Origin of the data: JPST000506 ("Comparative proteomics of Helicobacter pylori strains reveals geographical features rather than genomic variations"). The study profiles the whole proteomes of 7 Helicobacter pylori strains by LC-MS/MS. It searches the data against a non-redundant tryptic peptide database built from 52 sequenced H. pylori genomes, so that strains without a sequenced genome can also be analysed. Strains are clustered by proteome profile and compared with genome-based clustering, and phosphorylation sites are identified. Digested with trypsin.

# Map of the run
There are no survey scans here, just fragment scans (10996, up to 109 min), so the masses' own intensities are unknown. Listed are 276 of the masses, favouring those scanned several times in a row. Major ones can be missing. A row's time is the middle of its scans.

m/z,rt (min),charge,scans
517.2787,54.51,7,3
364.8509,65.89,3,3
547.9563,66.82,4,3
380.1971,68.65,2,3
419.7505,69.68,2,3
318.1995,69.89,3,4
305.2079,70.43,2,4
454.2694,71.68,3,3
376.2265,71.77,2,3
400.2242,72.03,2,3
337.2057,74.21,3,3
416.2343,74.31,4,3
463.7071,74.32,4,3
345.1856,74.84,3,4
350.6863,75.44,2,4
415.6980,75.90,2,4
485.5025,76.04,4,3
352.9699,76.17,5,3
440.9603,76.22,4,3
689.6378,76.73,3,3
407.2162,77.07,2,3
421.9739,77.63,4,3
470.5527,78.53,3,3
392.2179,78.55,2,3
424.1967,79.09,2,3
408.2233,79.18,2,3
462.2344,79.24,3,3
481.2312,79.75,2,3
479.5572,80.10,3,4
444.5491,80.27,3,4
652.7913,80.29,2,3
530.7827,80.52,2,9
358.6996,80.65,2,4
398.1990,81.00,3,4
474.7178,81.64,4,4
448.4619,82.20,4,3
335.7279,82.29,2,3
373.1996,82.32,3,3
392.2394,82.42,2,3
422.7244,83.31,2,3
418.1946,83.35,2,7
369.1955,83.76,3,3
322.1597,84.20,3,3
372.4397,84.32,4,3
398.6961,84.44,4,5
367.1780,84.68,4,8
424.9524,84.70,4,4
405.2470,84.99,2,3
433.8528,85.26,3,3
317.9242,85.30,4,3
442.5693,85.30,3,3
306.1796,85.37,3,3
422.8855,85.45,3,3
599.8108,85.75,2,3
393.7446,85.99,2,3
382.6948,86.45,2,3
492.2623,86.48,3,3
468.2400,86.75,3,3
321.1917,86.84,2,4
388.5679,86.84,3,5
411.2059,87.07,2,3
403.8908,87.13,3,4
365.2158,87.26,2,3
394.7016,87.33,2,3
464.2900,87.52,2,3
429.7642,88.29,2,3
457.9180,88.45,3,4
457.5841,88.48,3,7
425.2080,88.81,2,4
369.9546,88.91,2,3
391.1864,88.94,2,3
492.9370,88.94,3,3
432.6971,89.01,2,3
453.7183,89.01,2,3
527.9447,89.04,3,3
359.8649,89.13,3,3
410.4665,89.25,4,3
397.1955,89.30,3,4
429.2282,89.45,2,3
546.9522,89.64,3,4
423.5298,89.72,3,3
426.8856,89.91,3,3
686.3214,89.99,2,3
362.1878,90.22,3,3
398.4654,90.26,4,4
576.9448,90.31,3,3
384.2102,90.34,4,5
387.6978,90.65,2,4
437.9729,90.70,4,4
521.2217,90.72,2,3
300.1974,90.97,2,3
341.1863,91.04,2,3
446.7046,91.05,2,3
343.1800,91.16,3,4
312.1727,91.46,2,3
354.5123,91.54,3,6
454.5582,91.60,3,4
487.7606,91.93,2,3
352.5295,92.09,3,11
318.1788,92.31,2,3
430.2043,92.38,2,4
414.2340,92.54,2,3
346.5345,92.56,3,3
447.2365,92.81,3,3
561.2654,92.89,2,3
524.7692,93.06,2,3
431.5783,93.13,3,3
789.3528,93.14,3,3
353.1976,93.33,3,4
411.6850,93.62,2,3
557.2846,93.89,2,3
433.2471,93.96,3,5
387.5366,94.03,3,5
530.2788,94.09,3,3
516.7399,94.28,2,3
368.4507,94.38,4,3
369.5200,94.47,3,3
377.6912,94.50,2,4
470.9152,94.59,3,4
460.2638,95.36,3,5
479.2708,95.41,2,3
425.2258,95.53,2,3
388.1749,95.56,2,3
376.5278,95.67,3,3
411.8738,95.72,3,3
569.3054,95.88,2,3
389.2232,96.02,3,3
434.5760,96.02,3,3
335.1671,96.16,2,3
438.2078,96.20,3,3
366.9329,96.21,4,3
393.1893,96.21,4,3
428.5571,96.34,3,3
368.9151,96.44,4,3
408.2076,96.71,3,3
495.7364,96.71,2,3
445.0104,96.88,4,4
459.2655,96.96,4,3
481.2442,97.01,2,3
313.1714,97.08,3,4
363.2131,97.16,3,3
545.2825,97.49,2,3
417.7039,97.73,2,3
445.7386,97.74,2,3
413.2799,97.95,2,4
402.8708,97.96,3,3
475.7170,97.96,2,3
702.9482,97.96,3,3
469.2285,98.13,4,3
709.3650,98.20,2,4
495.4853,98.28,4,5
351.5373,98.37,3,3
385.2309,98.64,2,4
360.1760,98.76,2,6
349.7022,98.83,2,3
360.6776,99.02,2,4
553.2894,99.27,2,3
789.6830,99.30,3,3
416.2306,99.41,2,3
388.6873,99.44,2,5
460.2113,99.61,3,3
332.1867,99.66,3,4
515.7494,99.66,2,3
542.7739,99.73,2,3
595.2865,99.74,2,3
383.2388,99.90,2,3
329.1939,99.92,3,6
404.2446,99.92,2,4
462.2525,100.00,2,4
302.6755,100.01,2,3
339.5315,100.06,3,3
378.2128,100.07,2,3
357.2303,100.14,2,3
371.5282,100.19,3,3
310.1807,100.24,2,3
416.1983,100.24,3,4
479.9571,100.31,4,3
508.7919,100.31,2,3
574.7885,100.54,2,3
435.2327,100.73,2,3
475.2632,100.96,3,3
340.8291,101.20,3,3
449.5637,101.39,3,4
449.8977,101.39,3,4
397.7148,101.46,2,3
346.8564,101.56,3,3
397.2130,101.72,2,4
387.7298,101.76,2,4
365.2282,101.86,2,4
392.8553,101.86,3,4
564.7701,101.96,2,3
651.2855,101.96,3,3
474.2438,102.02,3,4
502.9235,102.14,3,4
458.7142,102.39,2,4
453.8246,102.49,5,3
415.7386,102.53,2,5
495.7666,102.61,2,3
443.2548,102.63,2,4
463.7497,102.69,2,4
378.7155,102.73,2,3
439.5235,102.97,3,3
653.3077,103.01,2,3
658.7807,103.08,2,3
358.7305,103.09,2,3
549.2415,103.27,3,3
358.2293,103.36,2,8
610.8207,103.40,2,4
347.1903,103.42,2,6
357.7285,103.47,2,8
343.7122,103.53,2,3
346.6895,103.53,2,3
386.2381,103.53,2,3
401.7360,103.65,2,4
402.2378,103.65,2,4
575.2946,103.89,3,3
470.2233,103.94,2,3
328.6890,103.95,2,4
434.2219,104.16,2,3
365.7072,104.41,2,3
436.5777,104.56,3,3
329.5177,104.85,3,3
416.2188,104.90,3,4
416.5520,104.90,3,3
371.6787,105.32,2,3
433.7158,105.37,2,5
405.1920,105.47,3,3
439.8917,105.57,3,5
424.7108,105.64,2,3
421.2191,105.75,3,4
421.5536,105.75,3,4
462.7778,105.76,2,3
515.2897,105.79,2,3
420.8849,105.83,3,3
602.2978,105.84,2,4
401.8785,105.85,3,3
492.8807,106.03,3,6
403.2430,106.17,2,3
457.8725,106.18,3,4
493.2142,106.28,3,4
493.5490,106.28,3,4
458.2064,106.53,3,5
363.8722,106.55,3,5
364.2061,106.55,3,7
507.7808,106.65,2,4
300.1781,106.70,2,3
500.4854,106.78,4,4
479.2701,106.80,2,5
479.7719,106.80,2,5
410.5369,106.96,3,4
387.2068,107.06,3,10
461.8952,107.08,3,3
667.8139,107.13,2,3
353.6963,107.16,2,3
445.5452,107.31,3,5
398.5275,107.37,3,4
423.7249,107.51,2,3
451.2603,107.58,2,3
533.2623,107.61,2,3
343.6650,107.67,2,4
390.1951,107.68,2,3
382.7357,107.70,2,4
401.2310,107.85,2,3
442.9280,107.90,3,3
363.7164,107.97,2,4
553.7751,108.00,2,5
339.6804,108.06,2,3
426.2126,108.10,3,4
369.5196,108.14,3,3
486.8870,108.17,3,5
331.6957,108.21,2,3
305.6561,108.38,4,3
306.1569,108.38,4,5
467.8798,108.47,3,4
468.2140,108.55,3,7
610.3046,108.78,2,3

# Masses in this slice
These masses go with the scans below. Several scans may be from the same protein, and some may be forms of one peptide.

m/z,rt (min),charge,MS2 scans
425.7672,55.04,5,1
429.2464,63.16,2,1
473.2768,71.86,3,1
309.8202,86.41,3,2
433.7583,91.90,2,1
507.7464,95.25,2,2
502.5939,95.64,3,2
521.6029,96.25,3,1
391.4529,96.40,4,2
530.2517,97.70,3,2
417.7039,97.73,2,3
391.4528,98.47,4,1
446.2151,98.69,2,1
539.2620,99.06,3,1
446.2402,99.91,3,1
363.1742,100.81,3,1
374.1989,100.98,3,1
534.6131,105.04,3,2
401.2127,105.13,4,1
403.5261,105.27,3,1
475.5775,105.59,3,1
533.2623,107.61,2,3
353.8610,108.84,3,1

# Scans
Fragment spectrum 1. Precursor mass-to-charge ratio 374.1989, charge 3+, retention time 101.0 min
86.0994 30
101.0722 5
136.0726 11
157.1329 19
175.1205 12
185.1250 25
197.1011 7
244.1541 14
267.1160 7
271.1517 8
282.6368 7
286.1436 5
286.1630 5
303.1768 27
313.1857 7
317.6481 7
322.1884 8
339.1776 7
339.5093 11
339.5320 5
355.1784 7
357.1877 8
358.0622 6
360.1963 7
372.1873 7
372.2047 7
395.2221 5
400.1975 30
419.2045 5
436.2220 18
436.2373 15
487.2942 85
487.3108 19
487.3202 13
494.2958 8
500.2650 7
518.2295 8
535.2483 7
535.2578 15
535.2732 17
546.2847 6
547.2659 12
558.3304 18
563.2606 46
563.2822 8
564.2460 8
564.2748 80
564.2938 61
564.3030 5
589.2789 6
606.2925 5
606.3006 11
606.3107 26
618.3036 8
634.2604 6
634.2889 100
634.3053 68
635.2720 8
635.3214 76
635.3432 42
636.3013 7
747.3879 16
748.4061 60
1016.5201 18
Fragment ions: b5 at 634.2889 | y4 at 487.2942 | b4 at 563.2606 | b3 at 400.1975 | y2 at 303.1768 | y5 at 558.3304 | b6 at 747.3879 | y4++ at 244.1541 | y1 at 175.1205 | a5 at 606.3006 | b2 at 271.1517 | y3-NH3 at 357.1877 | b5++ at 317.6481 | LAQ internal at 313.1857 | a3 at 372.2047 | imm. Q at 101.0722
Likeliest peptide: (+57.02)-GREYALAQR, very low or GRE(+57.02)YALAQR, very low

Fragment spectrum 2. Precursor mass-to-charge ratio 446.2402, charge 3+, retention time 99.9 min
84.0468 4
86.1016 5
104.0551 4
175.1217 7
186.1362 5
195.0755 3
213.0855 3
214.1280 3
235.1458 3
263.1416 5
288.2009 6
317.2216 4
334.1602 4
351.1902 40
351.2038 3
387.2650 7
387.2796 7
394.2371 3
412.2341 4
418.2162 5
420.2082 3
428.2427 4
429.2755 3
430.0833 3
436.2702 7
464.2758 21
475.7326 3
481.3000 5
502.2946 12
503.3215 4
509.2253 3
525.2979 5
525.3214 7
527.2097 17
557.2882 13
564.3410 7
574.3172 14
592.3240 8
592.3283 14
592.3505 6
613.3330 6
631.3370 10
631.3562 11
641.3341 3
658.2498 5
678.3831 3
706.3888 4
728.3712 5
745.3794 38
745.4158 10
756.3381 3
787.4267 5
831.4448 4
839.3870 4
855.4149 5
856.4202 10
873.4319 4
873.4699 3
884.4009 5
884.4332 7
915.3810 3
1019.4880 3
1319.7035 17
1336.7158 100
Fragment ions: b2 at 351.1902 | y6 at 745.3794 | b3 at 464.2758 | b4-H2O at 574.3172 | b4 at 592.3283 | y4 at 502.2946 | y7-NH3 at 856.4202 | y5 at 631.3370 | y1 at 175.1217 | a3 at 436.2702 | y3 at 387.2650 | y5-H2O at 613.3330 | y2 at 288.2009 | b6++ at 418.2162 | y7-H2O at 855.4149 | a1 at 186.1362 | y6-NH3 at 728.3712 | b2-NH3 at 334.1602 | y7 at 873.4319 | b7++ at 475.7326 | b1 at 214.1280
Likeliest peptide: (+57.02)-RHIQNEDVLR, high

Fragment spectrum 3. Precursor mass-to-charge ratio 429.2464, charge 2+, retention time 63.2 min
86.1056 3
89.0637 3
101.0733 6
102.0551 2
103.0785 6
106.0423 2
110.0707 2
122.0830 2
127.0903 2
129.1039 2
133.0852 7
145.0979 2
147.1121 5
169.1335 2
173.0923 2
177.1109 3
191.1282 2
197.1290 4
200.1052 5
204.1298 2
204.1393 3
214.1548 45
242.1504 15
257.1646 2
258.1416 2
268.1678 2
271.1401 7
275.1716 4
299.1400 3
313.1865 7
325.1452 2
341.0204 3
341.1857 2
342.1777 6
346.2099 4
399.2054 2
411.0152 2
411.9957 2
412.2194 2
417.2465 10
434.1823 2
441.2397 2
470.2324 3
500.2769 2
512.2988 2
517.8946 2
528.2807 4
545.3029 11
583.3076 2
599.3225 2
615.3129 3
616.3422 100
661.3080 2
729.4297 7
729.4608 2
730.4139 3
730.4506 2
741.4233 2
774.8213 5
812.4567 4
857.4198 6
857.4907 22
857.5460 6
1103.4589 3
Fragment ions: y6 at 616.3422 | a2 at 214.1548 | parent at 857.4907 | b2 at 242.1504 | y5 at 545.3029 | y4 at 417.2465 | y7 at 729.4297 | AQA internal at 271.1401 | b3 at 313.1865 | AQAA internal at 342.1777 | y1 at 147.1121 | AQ internal at 200.1052 | y2 at 275.1716 | y5-NH3 at 528.2807 | y3 at 346.2099 | b4 at 441.2397 | y2-NH3 at 258.1416 | y1-H2O at 129.1039 | y6-NH3 at 599.3225
Likeliest peptide: (+57.02)-ALAQAAQK, high

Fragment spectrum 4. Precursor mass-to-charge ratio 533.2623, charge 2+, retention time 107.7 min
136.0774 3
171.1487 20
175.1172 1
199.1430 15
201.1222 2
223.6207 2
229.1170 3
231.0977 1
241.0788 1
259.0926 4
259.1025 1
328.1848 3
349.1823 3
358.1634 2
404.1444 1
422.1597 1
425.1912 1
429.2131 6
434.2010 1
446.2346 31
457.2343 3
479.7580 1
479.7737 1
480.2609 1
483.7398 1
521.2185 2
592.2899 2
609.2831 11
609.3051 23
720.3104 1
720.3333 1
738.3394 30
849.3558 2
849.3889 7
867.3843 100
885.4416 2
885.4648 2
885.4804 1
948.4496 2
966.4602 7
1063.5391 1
Fragment ions: y7 at 867.3843 | y4 at 446.2346 | y6 at 738.3394 | y5 at 609.3051 | a2 at 171.1487 | b2 at 199.1430 | y7-H2O at 849.3889 | y8 at 966.4602 | y4-NH3 at 429.2131 | EE internal at 259.0926 | b3 at 328.1848 | VE internal at 229.1170 | b4 at 457.2343 | y3 at 349.1823 | imm. Y at 136.0774 | VE-CO internal at 201.1222 | y4++ at 223.6207 | y8-H2O at 948.4496 | y6-H2O at 720.3333 | y7++ at 434.2010 | EE-CO internal at 231.0977 | y1 at 175.1172 | y7-H2O++ at 425.1912
Likeliest peptide: VVEEYPSSR, very high

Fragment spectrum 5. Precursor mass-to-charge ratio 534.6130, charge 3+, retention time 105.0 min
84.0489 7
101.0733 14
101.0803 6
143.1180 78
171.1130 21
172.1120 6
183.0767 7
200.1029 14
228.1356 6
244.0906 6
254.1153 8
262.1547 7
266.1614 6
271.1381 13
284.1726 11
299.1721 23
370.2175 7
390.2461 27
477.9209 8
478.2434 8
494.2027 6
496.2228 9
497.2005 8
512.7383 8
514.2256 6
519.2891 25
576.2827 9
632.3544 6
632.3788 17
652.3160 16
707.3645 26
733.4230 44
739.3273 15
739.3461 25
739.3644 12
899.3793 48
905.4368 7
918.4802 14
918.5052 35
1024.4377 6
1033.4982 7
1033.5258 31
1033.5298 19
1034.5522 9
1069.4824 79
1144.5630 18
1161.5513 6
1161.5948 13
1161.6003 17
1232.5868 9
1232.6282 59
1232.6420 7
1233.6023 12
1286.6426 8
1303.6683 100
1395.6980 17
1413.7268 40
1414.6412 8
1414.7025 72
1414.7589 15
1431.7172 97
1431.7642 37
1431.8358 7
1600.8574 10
Fragment ions: y12 at 1303.6683 | y13 at 1431.7172 | a2 at 143.1180 | y13-NH3 at 1414.7025 | y11 at 1232.6282 | y6 at 733.4230 | y13-H2O at 1413.7268 | y8 at 918.5052 | y9 at 1033.5258 | y3 at 390.2461 | y13-H2O++ at 707.3645 | y4 at 519.2891 | b3 at 299.1721 | b2 at 171.1130 | y10-NH3 at 1144.5630 | y5 at 632.3788 | QA internal at 200.1029 | y10 at 1161.5948 | y12-NH3 at 1286.6426 | VQ internal at 228.1356
Likeliest peptide: AVQAAQDGQTLESRK, very high

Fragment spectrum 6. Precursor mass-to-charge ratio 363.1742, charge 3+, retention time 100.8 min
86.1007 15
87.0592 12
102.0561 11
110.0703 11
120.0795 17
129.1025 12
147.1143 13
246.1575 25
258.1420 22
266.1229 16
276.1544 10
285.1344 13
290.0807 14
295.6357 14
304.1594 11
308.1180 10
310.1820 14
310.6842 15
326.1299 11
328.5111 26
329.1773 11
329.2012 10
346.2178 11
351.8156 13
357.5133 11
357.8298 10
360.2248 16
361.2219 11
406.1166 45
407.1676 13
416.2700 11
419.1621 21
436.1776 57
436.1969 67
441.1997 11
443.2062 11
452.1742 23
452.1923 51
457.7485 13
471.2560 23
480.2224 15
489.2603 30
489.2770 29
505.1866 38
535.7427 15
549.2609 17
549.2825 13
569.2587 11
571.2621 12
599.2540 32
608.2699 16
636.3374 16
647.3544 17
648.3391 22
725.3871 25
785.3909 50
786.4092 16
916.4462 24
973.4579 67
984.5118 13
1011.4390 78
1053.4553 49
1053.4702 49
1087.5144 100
Fragment ions: parent at 1087.5144 | b4 at 452.1923 | b5 at 599.2540 | y4 at 489.2603 | y4-H2O at 471.2560 | imm. F at 120.0795 | b2 at 266.1229 | y3 at 360.2248 | y5 at 636.3374 | y1 at 147.1143 | a5 at 571.2621 | y1-H2O at 129.1025 | imm. H at 110.0703 | imm. E at 102.0561
Likeliest peptide: (+57.02)-AHADFENVK, very low or AH(+57.02)ADFENVK, very low

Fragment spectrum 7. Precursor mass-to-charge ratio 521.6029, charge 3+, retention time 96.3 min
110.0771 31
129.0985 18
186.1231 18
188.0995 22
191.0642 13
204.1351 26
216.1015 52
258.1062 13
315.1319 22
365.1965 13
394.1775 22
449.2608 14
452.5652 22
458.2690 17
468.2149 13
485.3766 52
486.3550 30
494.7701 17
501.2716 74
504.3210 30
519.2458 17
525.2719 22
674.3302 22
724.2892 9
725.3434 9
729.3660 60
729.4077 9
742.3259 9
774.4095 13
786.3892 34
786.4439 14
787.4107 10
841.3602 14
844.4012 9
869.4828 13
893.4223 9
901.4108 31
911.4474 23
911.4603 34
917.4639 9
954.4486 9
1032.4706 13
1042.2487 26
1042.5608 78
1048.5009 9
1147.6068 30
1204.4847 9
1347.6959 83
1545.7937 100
Fragment ions: y11 at 1347.6959 | b2 at 216.1015 | y7 at 911.4603 | y9 at 1147.6068 | y1 at 204.1351 | a2 at 188.0995 | y1-H2O at 186.1231 | y6 at 774.4095 | y8 at 1048.5009 | b8 at 917.4639
Likeliest peptide: NTSIVHHQEEALK(+57.02), low

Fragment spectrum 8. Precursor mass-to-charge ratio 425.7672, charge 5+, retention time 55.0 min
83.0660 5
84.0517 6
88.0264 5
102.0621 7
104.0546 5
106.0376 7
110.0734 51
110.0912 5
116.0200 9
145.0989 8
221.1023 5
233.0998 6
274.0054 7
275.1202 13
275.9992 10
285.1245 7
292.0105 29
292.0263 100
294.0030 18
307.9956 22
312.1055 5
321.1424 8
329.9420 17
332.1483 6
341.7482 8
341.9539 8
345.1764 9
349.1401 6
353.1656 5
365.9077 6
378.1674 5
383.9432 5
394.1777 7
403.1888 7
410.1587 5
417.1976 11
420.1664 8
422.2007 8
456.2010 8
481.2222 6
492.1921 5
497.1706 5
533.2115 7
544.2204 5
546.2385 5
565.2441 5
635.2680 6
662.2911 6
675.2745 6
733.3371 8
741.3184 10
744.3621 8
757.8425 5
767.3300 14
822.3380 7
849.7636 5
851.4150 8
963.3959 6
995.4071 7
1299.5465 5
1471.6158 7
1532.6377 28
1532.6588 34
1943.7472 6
Fragment ions: -
Likeliest peptide: no confident match

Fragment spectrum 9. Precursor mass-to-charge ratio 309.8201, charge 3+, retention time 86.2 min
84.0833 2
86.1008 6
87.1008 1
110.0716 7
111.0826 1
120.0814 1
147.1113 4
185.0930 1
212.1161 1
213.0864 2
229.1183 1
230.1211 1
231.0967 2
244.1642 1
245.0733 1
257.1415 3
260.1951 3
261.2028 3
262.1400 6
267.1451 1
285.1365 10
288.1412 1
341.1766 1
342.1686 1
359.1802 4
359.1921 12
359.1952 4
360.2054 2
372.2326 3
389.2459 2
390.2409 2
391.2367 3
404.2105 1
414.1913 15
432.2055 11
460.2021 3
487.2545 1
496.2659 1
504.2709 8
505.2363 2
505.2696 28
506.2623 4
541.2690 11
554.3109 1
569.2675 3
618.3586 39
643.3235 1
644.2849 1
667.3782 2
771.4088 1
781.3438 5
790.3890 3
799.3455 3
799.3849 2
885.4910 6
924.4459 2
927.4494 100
Fragment ions: parent at 927.4494 | b3-H2O at 414.1913 | y3 at 359.1921 | b3 at 432.2055 | a4 at 541.2690 | b2 at 285.1365 | imm. H at 110.0716 | y2 at 262.1400 | b6 at 781.3438 | y1 at 147.1113 | b4 at 569.2675 | a2 at 257.1415 | y6 at 790.3890 | y5 at 643.3235 | imm. F at 120.0814 | y3-H2O at 341.1766 | a3 at 404.2105 | y3-NH3 at 342.1686
Likeliest peptide: HFFHPDK, very high

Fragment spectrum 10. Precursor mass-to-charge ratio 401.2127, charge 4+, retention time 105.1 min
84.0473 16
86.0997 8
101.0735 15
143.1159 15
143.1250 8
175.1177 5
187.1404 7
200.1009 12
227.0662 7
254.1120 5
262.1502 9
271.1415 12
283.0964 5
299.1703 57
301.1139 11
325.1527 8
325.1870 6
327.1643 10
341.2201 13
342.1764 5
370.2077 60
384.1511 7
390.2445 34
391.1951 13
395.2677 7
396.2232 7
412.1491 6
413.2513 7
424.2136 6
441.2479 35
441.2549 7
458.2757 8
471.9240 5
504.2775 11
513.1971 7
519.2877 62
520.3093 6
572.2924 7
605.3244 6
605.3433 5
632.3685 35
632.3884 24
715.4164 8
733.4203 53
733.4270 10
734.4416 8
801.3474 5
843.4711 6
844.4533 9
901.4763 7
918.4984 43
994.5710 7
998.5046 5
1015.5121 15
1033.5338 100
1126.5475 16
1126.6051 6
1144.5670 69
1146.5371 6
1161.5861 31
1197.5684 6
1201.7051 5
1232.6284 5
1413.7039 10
The same neutral mass as scan 5, in a different charge state and at about the same time. Shared peaks include that scan's y3, y4, y5, y6, y8, y9, y10 and y11.
Fragment ions: y9 at 1033.5338 | y10-NH3 at 1144.5670 | y4 at 519.2877 | b4 at 370.2077 | b3 at 299.1703 | y6 at 733.4203 | y8 at 918.4984 | b5 at 441.2479 | y5 at 632.3685 | y3 at 390.2445 | y10 at 1161.5861 | a2 at 143.1159 | y9-H2O at 1015.5121 | QAA internal at 271.1415 | QA internal at 200.1009 | QDG internal at 301.1139 | y13-H2O at 1413.7039 | y7-NH3 at 844.4533 | y6-H2O at 715.4164 | y8-NH3 at 901.4763 | a5 at 413.2513 | y10-H2O++ at 572.2924 | b5-NH3 at 424.2136 | y7-H2O at 843.4711 | y11 at 1232.6284
Likeliest peptide: AVQAAQDGQTLESRK, very high

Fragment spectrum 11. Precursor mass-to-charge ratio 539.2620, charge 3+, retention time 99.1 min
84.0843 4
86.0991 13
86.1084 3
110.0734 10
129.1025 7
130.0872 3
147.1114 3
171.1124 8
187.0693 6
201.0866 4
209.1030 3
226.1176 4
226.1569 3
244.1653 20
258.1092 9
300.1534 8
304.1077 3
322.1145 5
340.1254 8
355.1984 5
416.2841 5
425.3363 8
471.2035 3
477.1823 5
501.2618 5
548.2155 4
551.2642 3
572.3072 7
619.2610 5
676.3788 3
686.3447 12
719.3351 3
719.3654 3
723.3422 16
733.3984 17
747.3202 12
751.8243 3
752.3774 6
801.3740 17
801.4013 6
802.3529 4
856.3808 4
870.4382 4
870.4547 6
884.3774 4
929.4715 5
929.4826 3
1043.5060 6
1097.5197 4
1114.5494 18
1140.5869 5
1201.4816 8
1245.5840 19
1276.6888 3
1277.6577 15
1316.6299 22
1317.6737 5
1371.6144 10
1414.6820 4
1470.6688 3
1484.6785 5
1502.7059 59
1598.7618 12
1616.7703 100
Fragment ions: y14 at 1502.7059 | y12 at 1316.6299 | y2 at 244.1653 | y11 at 1245.5840 | y10 at 1114.5494 | y7 at 801.3740 | y13++ at 723.3422 | imm. L/I at 86.0991 | y6 at 686.3447 | EQ internal at 258.1092 | b3 at 300.1534 | b2 at 171.1124 | y5 at 572.3072 | y1-H2O at 129.1025 | y9 at 1043.5060 | GE internal at 187.0693 | y3-NH3 at 355.1984 | y4 at 501.2618 | y14-H2O at 1484.6785 | y8 at 929.4715 | b11-H2O at 1097.5197 | EA internal at 201.0866 | QP internal at 226.1176 | y1 at 147.1114 | y1-NH3 at 130.0872 | y2-H2O at 226.1569
Likeliest peptide: LGEAMANKN(+0.98)NAEQPK, high

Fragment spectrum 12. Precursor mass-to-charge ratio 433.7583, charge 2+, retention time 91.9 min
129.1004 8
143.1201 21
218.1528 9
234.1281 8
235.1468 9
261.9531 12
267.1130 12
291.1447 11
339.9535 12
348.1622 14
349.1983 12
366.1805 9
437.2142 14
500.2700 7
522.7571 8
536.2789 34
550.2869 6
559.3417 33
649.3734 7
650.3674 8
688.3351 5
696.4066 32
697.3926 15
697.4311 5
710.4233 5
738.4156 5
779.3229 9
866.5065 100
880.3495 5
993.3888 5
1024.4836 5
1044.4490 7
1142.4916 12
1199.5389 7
Fragment ions: parent at 866.5065 | b4 at 536.2789 | y5 at 559.3417 | y6 at 696.4066 | a1 at 143.1201 | b3 at 437.2142 | y2 at 218.1528 | HEV internal at 366.1805 | b5 at 649.3734
Likeliest peptide: (+57.02)-LHEVLAK, high

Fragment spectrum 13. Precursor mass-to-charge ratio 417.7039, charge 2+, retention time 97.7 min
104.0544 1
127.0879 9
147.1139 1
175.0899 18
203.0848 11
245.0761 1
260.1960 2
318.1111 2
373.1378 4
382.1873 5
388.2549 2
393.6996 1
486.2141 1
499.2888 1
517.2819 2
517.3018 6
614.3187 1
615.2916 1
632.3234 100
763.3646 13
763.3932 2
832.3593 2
Fragment ions: y5 at 632.3234 | a2 at 175.0899 | y6 at 763.3646 | b2 at 203.0848 | y4 at 517.3018 | y6++ at 382.1873 | DEQ internal at 373.1378 | y2 at 260.1960 | b3 at 318.1111 | y3 at 388.2549 | y4-H2O at 499.2888 | DE internal at 245.0761 | y1 at 147.1139 | y5-H2O at 614.3187 | imm. M at 104.0544 | y5-NH3 at 615.2916
Likeliest peptide: AMDEQIK, low or AMDEQLK, low

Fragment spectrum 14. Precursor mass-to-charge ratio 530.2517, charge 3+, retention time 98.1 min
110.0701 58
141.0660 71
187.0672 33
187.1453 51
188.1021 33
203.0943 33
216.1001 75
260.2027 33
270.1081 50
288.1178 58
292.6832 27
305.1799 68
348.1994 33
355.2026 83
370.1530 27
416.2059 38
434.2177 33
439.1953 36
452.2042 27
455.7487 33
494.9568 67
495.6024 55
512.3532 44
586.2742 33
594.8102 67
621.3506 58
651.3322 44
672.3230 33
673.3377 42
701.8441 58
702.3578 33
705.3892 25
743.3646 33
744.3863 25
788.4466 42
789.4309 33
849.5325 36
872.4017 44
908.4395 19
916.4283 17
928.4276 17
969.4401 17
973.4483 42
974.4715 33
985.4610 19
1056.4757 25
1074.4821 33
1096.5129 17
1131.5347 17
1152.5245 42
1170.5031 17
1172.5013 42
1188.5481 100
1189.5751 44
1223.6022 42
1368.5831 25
Fragment ions: y10 at 1188.5481 | y2 at 305.1799 | imm. H at 110.0701 | b3 at 288.1178 | y12++ at 701.8441 | b3-H2O at 270.1081 | y11++ at 651.3322 | y7 at 872.4017 | y8 at 973.4483 | y3-H2O at 416.2059 | b2 at 187.0672 | y3 at 434.2177 | y10-NH3++ at 586.2742 | y5 at 672.3230 | y6 at 743.3646 | y9 at 1074.4821 | y9-H2O at 1056.4757 | b13-NH3 at 1368.5831
Likeliest peptide: ADTINTTEATHETK(+57.02), moderate

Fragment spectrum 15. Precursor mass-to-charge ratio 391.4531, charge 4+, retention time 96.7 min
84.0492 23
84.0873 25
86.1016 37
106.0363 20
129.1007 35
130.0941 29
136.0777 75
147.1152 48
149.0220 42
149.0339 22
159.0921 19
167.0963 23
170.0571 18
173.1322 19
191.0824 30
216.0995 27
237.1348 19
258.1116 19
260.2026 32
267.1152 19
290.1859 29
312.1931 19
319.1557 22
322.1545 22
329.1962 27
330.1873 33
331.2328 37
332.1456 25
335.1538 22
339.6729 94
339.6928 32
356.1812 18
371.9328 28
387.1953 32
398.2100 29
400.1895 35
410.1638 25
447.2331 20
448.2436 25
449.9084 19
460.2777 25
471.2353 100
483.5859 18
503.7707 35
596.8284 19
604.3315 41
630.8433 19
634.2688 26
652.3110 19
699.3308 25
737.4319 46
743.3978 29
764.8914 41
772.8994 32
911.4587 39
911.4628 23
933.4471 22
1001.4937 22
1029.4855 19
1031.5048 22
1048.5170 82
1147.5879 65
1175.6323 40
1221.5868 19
Fragment ions: y8 at 1048.5170 | y9 at 1147.5879 | y1 at 147.1152 | y7 at 911.4587 | y3 at 331.2328 | parent-NH3++++ at 387.1953 | b4-H2O at 398.2100 | b2 at 216.0995 | y4 at 460.2777 | y8-NH3 at 1031.5048 | y7-H2O++ at 447.2331 | y11+++ at 449.9084 | y10++ at 630.8433 | b11++ at 652.3110 | y12+++ at 483.5859
Likeliest peptide: NTSIVHH(+57.02)QEEALK, low or NTSIVHHQE(+57.02)EALK, very low

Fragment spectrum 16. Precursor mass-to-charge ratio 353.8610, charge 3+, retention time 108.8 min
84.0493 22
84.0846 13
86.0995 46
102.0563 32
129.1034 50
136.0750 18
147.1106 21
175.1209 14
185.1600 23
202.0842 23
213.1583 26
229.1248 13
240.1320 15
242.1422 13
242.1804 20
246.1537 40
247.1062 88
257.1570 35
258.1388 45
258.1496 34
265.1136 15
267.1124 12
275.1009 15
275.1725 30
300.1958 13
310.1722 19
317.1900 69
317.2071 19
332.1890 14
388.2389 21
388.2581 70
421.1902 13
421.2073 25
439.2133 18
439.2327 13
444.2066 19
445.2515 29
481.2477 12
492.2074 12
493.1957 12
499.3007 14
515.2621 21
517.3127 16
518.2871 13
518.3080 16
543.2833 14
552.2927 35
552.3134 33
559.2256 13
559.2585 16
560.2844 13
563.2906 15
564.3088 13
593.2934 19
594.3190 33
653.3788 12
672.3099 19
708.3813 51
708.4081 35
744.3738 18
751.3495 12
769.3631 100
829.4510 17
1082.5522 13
Fragment ions: y3 at 388.2581 | y1-H2O at 129.1034 | y2-NH3 at 258.1496 | imm. E at 102.0563 | y2 at 275.1725 | b2 at 213.1583 | y1 at 147.1106 | b6 at 672.3099 | b5 at 543.2833 | b3 at 300.1958
Likeliest peptide: VLSNEEIQK, high

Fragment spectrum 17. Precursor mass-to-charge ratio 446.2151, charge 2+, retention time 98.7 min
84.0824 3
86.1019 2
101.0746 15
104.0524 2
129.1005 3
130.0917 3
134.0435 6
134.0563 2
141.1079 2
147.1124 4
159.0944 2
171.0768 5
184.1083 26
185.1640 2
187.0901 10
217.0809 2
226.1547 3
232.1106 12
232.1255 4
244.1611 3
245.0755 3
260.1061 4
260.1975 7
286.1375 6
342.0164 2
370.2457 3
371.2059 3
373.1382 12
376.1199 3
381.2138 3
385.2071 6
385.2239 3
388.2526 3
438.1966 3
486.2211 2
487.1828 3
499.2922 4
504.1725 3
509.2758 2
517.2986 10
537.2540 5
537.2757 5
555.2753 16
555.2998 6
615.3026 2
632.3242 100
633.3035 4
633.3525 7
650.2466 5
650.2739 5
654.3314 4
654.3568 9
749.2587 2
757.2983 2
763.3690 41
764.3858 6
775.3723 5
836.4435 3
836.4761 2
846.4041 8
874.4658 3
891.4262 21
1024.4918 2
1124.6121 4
Fragment ions: y5 at 632.3242 | y6 at 763.3690 | parent at 891.4262 | a2 at 232.1106 | DEQ internal at 373.1382 | y4 at 517.2986 | y2 at 260.1975 | y1 at 147.1124 | b2 at 260.1061 | y4-H2O at 499.2922 | y3 at 388.2526 | b4 at 504.1725 | y3-H2O at 370.2457 | DE internal at 245.0755 | y1-H2O at 129.1005 | MDE internal at 376.1199 | DEQL internal at 486.2211 | y5-NH3 at 615.3026 | DE-CO internal at 217.0809 | imm. M at 104.0524
Likeliest peptide: (+57.02)-AMDEQLK, low or (+57.02)-AMDEQIK, very low

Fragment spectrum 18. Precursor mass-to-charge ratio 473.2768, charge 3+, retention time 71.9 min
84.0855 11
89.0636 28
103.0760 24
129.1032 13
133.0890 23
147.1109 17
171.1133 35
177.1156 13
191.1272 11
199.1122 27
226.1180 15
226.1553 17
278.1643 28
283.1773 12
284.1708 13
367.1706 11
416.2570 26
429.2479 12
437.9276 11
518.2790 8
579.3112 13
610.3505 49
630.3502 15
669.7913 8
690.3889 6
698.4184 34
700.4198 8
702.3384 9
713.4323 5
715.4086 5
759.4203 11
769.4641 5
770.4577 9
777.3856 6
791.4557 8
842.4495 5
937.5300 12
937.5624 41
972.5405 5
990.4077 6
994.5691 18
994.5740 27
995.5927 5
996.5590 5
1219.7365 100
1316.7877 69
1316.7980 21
Fragment ions: y11 at 1219.7365 | y12 at 1316.7877 | y11++ at 610.3505 | a2 at 171.1133 | y6 at 698.4184 | b2 at 199.1122 | y4 at 416.2570 | y9 at 994.5691 | PK internal at 226.1553 | y1 at 147.1109 | PQ internal at 226.1180 | y1-H2O at 129.1032 | PK(+57.02) internal at 283.1773 | y7 at 769.4641
Likeliest peptide: TPPKPQAPK(+57.02)PATK, moderate

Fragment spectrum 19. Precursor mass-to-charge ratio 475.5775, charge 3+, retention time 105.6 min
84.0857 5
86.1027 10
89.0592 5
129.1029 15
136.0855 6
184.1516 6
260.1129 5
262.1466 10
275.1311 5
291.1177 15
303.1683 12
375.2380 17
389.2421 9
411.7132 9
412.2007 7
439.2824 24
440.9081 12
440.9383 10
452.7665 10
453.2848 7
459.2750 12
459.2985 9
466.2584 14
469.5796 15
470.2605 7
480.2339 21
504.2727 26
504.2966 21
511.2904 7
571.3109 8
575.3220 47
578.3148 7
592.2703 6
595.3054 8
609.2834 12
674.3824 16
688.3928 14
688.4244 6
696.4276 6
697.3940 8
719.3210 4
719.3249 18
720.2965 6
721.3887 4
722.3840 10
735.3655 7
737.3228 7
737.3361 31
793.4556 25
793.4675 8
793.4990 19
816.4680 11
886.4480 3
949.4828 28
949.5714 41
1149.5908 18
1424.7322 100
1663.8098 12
Fragment ions: parent at 1424.7322 | y5 at 575.3220 | b5 at 737.3361 | y4 at 504.2727 | b3 at 480.2339 | y3 at 375.2380 | parent-H2O+++ at 469.5796 | y6 at 688.3928 | b4 at 609.2834 | y7 at 816.4680 | y2 at 262.1466 | b5-NH3 at 720.2965 | b5-H2O at 719.3210
Likeliest peptide: ERH(+57.02)EQIAEISR, low or E(+57.02)RHEQIAEISR, very low or (+57.02)-ERHEQIAEISR, very low

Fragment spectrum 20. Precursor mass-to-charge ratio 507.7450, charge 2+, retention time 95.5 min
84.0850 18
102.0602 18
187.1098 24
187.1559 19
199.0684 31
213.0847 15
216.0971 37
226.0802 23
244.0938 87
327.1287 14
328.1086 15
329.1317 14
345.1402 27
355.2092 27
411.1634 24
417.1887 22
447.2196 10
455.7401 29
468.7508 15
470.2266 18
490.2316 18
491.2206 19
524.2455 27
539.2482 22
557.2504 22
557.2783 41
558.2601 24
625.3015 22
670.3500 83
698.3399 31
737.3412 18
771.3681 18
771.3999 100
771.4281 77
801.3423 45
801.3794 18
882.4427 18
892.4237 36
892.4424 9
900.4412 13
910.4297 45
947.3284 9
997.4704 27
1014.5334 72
Fragment ions: y7 at 771.3999 | b2 at 244.0938 | y6 at 670.3500 | a2 at 216.0971 | b3 at 345.1402 | y3 at 355.2092 | SDHA internal at 411.1634 | b2-H2O at 226.0802 | y8-H2O at 882.4427 | b3-NH3 at 328.1086 | b3-H2O at 327.1287 | y8 at 900.4412
Likeliest peptide: NETLSDHAK, very high

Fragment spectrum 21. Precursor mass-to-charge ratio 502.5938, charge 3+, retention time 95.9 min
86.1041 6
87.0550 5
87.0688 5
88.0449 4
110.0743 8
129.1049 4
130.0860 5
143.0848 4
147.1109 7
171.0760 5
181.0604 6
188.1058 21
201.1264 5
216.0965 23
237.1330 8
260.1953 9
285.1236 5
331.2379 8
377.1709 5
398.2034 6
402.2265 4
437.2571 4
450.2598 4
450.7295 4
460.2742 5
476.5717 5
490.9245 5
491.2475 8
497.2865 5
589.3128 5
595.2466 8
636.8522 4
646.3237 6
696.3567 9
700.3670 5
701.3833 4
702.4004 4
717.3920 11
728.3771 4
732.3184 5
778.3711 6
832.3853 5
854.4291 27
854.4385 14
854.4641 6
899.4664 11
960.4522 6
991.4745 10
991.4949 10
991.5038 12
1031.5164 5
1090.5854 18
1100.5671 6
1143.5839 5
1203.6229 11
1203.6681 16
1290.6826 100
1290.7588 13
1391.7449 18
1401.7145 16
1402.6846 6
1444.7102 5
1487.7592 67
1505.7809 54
Fragment ions: y11 at 1290.6826 | parent at 1505.7809 | b2 at 216.0965 | a2 at 188.1058 | y9 at 1090.5854 | y12 at 1391.7449 | y10 at 1203.6681 | y7 at 854.4385 | y6 at 717.3920 | y8 at 991.4949 | y12++ at 696.3567 | y2 at 260.1953 | y3 at 331.2379 | VH internal at 237.1330 | y1 at 147.1109 | b4-H2O at 398.2034 | y5 at 589.3128 | b3-H2O at 285.1236 | y4 at 460.2742 | y1-NH3 at 130.0860 | a1 at 87.0550
Likeliest peptide: NTSIVHHQEEALK, very high

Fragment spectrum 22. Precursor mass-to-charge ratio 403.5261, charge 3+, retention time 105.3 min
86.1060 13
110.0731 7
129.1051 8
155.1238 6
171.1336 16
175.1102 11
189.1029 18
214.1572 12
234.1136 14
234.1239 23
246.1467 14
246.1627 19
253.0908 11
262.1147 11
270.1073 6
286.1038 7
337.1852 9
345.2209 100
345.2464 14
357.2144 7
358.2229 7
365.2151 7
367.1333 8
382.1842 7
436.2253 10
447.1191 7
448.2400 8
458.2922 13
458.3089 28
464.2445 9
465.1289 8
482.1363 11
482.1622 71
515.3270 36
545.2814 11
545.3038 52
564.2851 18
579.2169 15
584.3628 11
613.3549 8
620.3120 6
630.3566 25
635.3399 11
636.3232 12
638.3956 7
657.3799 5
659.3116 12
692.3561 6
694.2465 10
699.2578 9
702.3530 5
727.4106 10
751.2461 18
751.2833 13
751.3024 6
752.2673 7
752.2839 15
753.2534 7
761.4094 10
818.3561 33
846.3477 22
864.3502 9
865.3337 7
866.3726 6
Fragment ions: y3 at 345.2209 | b4 at 482.1622 | y5 at 515.3270 | y4 at 458.3089 | y6 at 630.3566 | b8-H2O at 846.3477 | b5 at 579.2169 | b2 at 253.0908 | b6 at 694.2465 | y7 at 727.4106 | b8 at 864.3502 | b3 at 367.1333 | b4-NH3 at 465.1289 | imm. H at 110.0731 | PN(+0.98)G internal at 270.1073
Likeliest peptide: DHNDPN(+0.98)GLVAR, very high

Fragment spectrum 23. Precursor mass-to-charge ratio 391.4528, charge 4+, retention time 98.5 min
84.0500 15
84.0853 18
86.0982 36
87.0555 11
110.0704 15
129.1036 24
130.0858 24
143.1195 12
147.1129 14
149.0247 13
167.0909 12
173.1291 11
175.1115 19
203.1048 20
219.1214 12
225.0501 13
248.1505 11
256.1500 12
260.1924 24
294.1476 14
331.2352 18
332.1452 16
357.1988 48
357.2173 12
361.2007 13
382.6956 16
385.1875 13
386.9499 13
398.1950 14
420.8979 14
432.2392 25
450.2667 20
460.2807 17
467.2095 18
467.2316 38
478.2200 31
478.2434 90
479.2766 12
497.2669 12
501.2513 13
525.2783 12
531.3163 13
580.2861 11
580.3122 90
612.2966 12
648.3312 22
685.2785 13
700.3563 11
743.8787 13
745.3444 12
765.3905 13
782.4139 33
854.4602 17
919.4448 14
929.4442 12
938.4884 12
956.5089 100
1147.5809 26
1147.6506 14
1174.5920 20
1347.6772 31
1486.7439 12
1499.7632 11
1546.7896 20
Fragment ions: imm. L/I at 86.0982 | y2 at 260.1924 | y1-H2O at 129.1036 | y1-NH3 at 130.0858 | y3 at 331.2352 | y4 at 460.2807 | imm. H at 110.0704 | y1 at 147.1129 | parent-H2O++++ at 386.9499 | y6-NH3 at 700.3563 | imm. N at 87.0555
Likeliest peptide: (+57.02)-NTSIVHHQEEALK, low or NTSIVHH(+57.02)QEEALK, very low or NTSIVH(+57.02)HQEEALK, very low

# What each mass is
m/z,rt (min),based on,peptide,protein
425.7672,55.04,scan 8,unassigned,-
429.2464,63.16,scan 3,(+57.02)-ALAQAAQK,a variant or close relative of dnaK
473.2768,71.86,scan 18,TPPKPQAPK(+57.02)PATK (uncertain),"a variant or close relative of mrp, if the peptide is right"
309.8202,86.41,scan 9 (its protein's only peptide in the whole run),HFFHPDK,Outer membrane protein (A0A7K1NYL6) (rests on one peptide)
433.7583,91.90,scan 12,(+57.02)-LHEVLAK,a variant or close relative of grpE
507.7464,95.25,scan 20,NETLSDHAK,NAD(P)H-dependent oxidoreductase (A0A5M8VN75)
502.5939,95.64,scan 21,NTSIVHHQEEALK,a variant or close relative of purD
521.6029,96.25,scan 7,NTSIVHHQEEALK(+57.02) (only a guess),"a variant or close relative of purD, if the peptide is right"
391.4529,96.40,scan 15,NTSIVHH(+57.02)QEEALK (uncertain),"a variant or close relative of purD, if the peptide is right"
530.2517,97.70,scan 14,ADTINTTEATHETK(+57.02) (uncertain),"cagZeta, if the peptide is right"
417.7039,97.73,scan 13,AMDEQIK (I or L uncertain),flaB (or a close relative)
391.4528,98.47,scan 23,(+57.02)-NTSIVHHQEEALK (only a guess),"a variant or close relative of purD, if the peptide is right"
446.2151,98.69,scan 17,(+57.02)-AMDEQLK (I or L uncertain),flaB (or a close relative)
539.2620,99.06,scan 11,LGEAMANKN(+0.98)NAEQPK,dnaK
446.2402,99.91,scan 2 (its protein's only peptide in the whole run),(+57.02)-RHIQNEDVLR,pdxJ (rests on one peptide)
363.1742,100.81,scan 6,(+57.02)-AHADFENVK (only a guess),"a variant or close relative of grpE, if the peptide is right"
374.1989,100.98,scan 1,(+57.02)-GREYALAQR (only a guess),"purD, if the peptide is right"
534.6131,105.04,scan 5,AVQAAQDGQTLESRK,a variant or close relative of flaB
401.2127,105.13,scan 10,AVQAAQDGQTLESRK,a variant or close relative of flaB
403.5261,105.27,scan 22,DHNDPN(+0.98)GLVAR,cagE
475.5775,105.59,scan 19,ERH(+57.02)EQIAEISR (only a guess),"dnaB, if the peptide is right"
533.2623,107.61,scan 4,VVEEYPSSR,HP_0232 (or a close relative)
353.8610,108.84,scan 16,VLSNEEIQK,HP_0232 (or a close relative)

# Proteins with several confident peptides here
- Scans 3 and 11: 2 peptides of Chaperone protein DnaK (dnaK, P55994) or of its close relatives.
- Scans 4 and 16: 2 peptides of UPF0323 lipoprotein HP_0232 (HP_0232, O25018). These scans cover residues 64-72 and 86-94 of its 215 residues. Each could also come from a close relative.
- Scans 5, 10, 13 and 17: 3 peptides of Flagellin B (flaB, Q07911) or of its close relatives.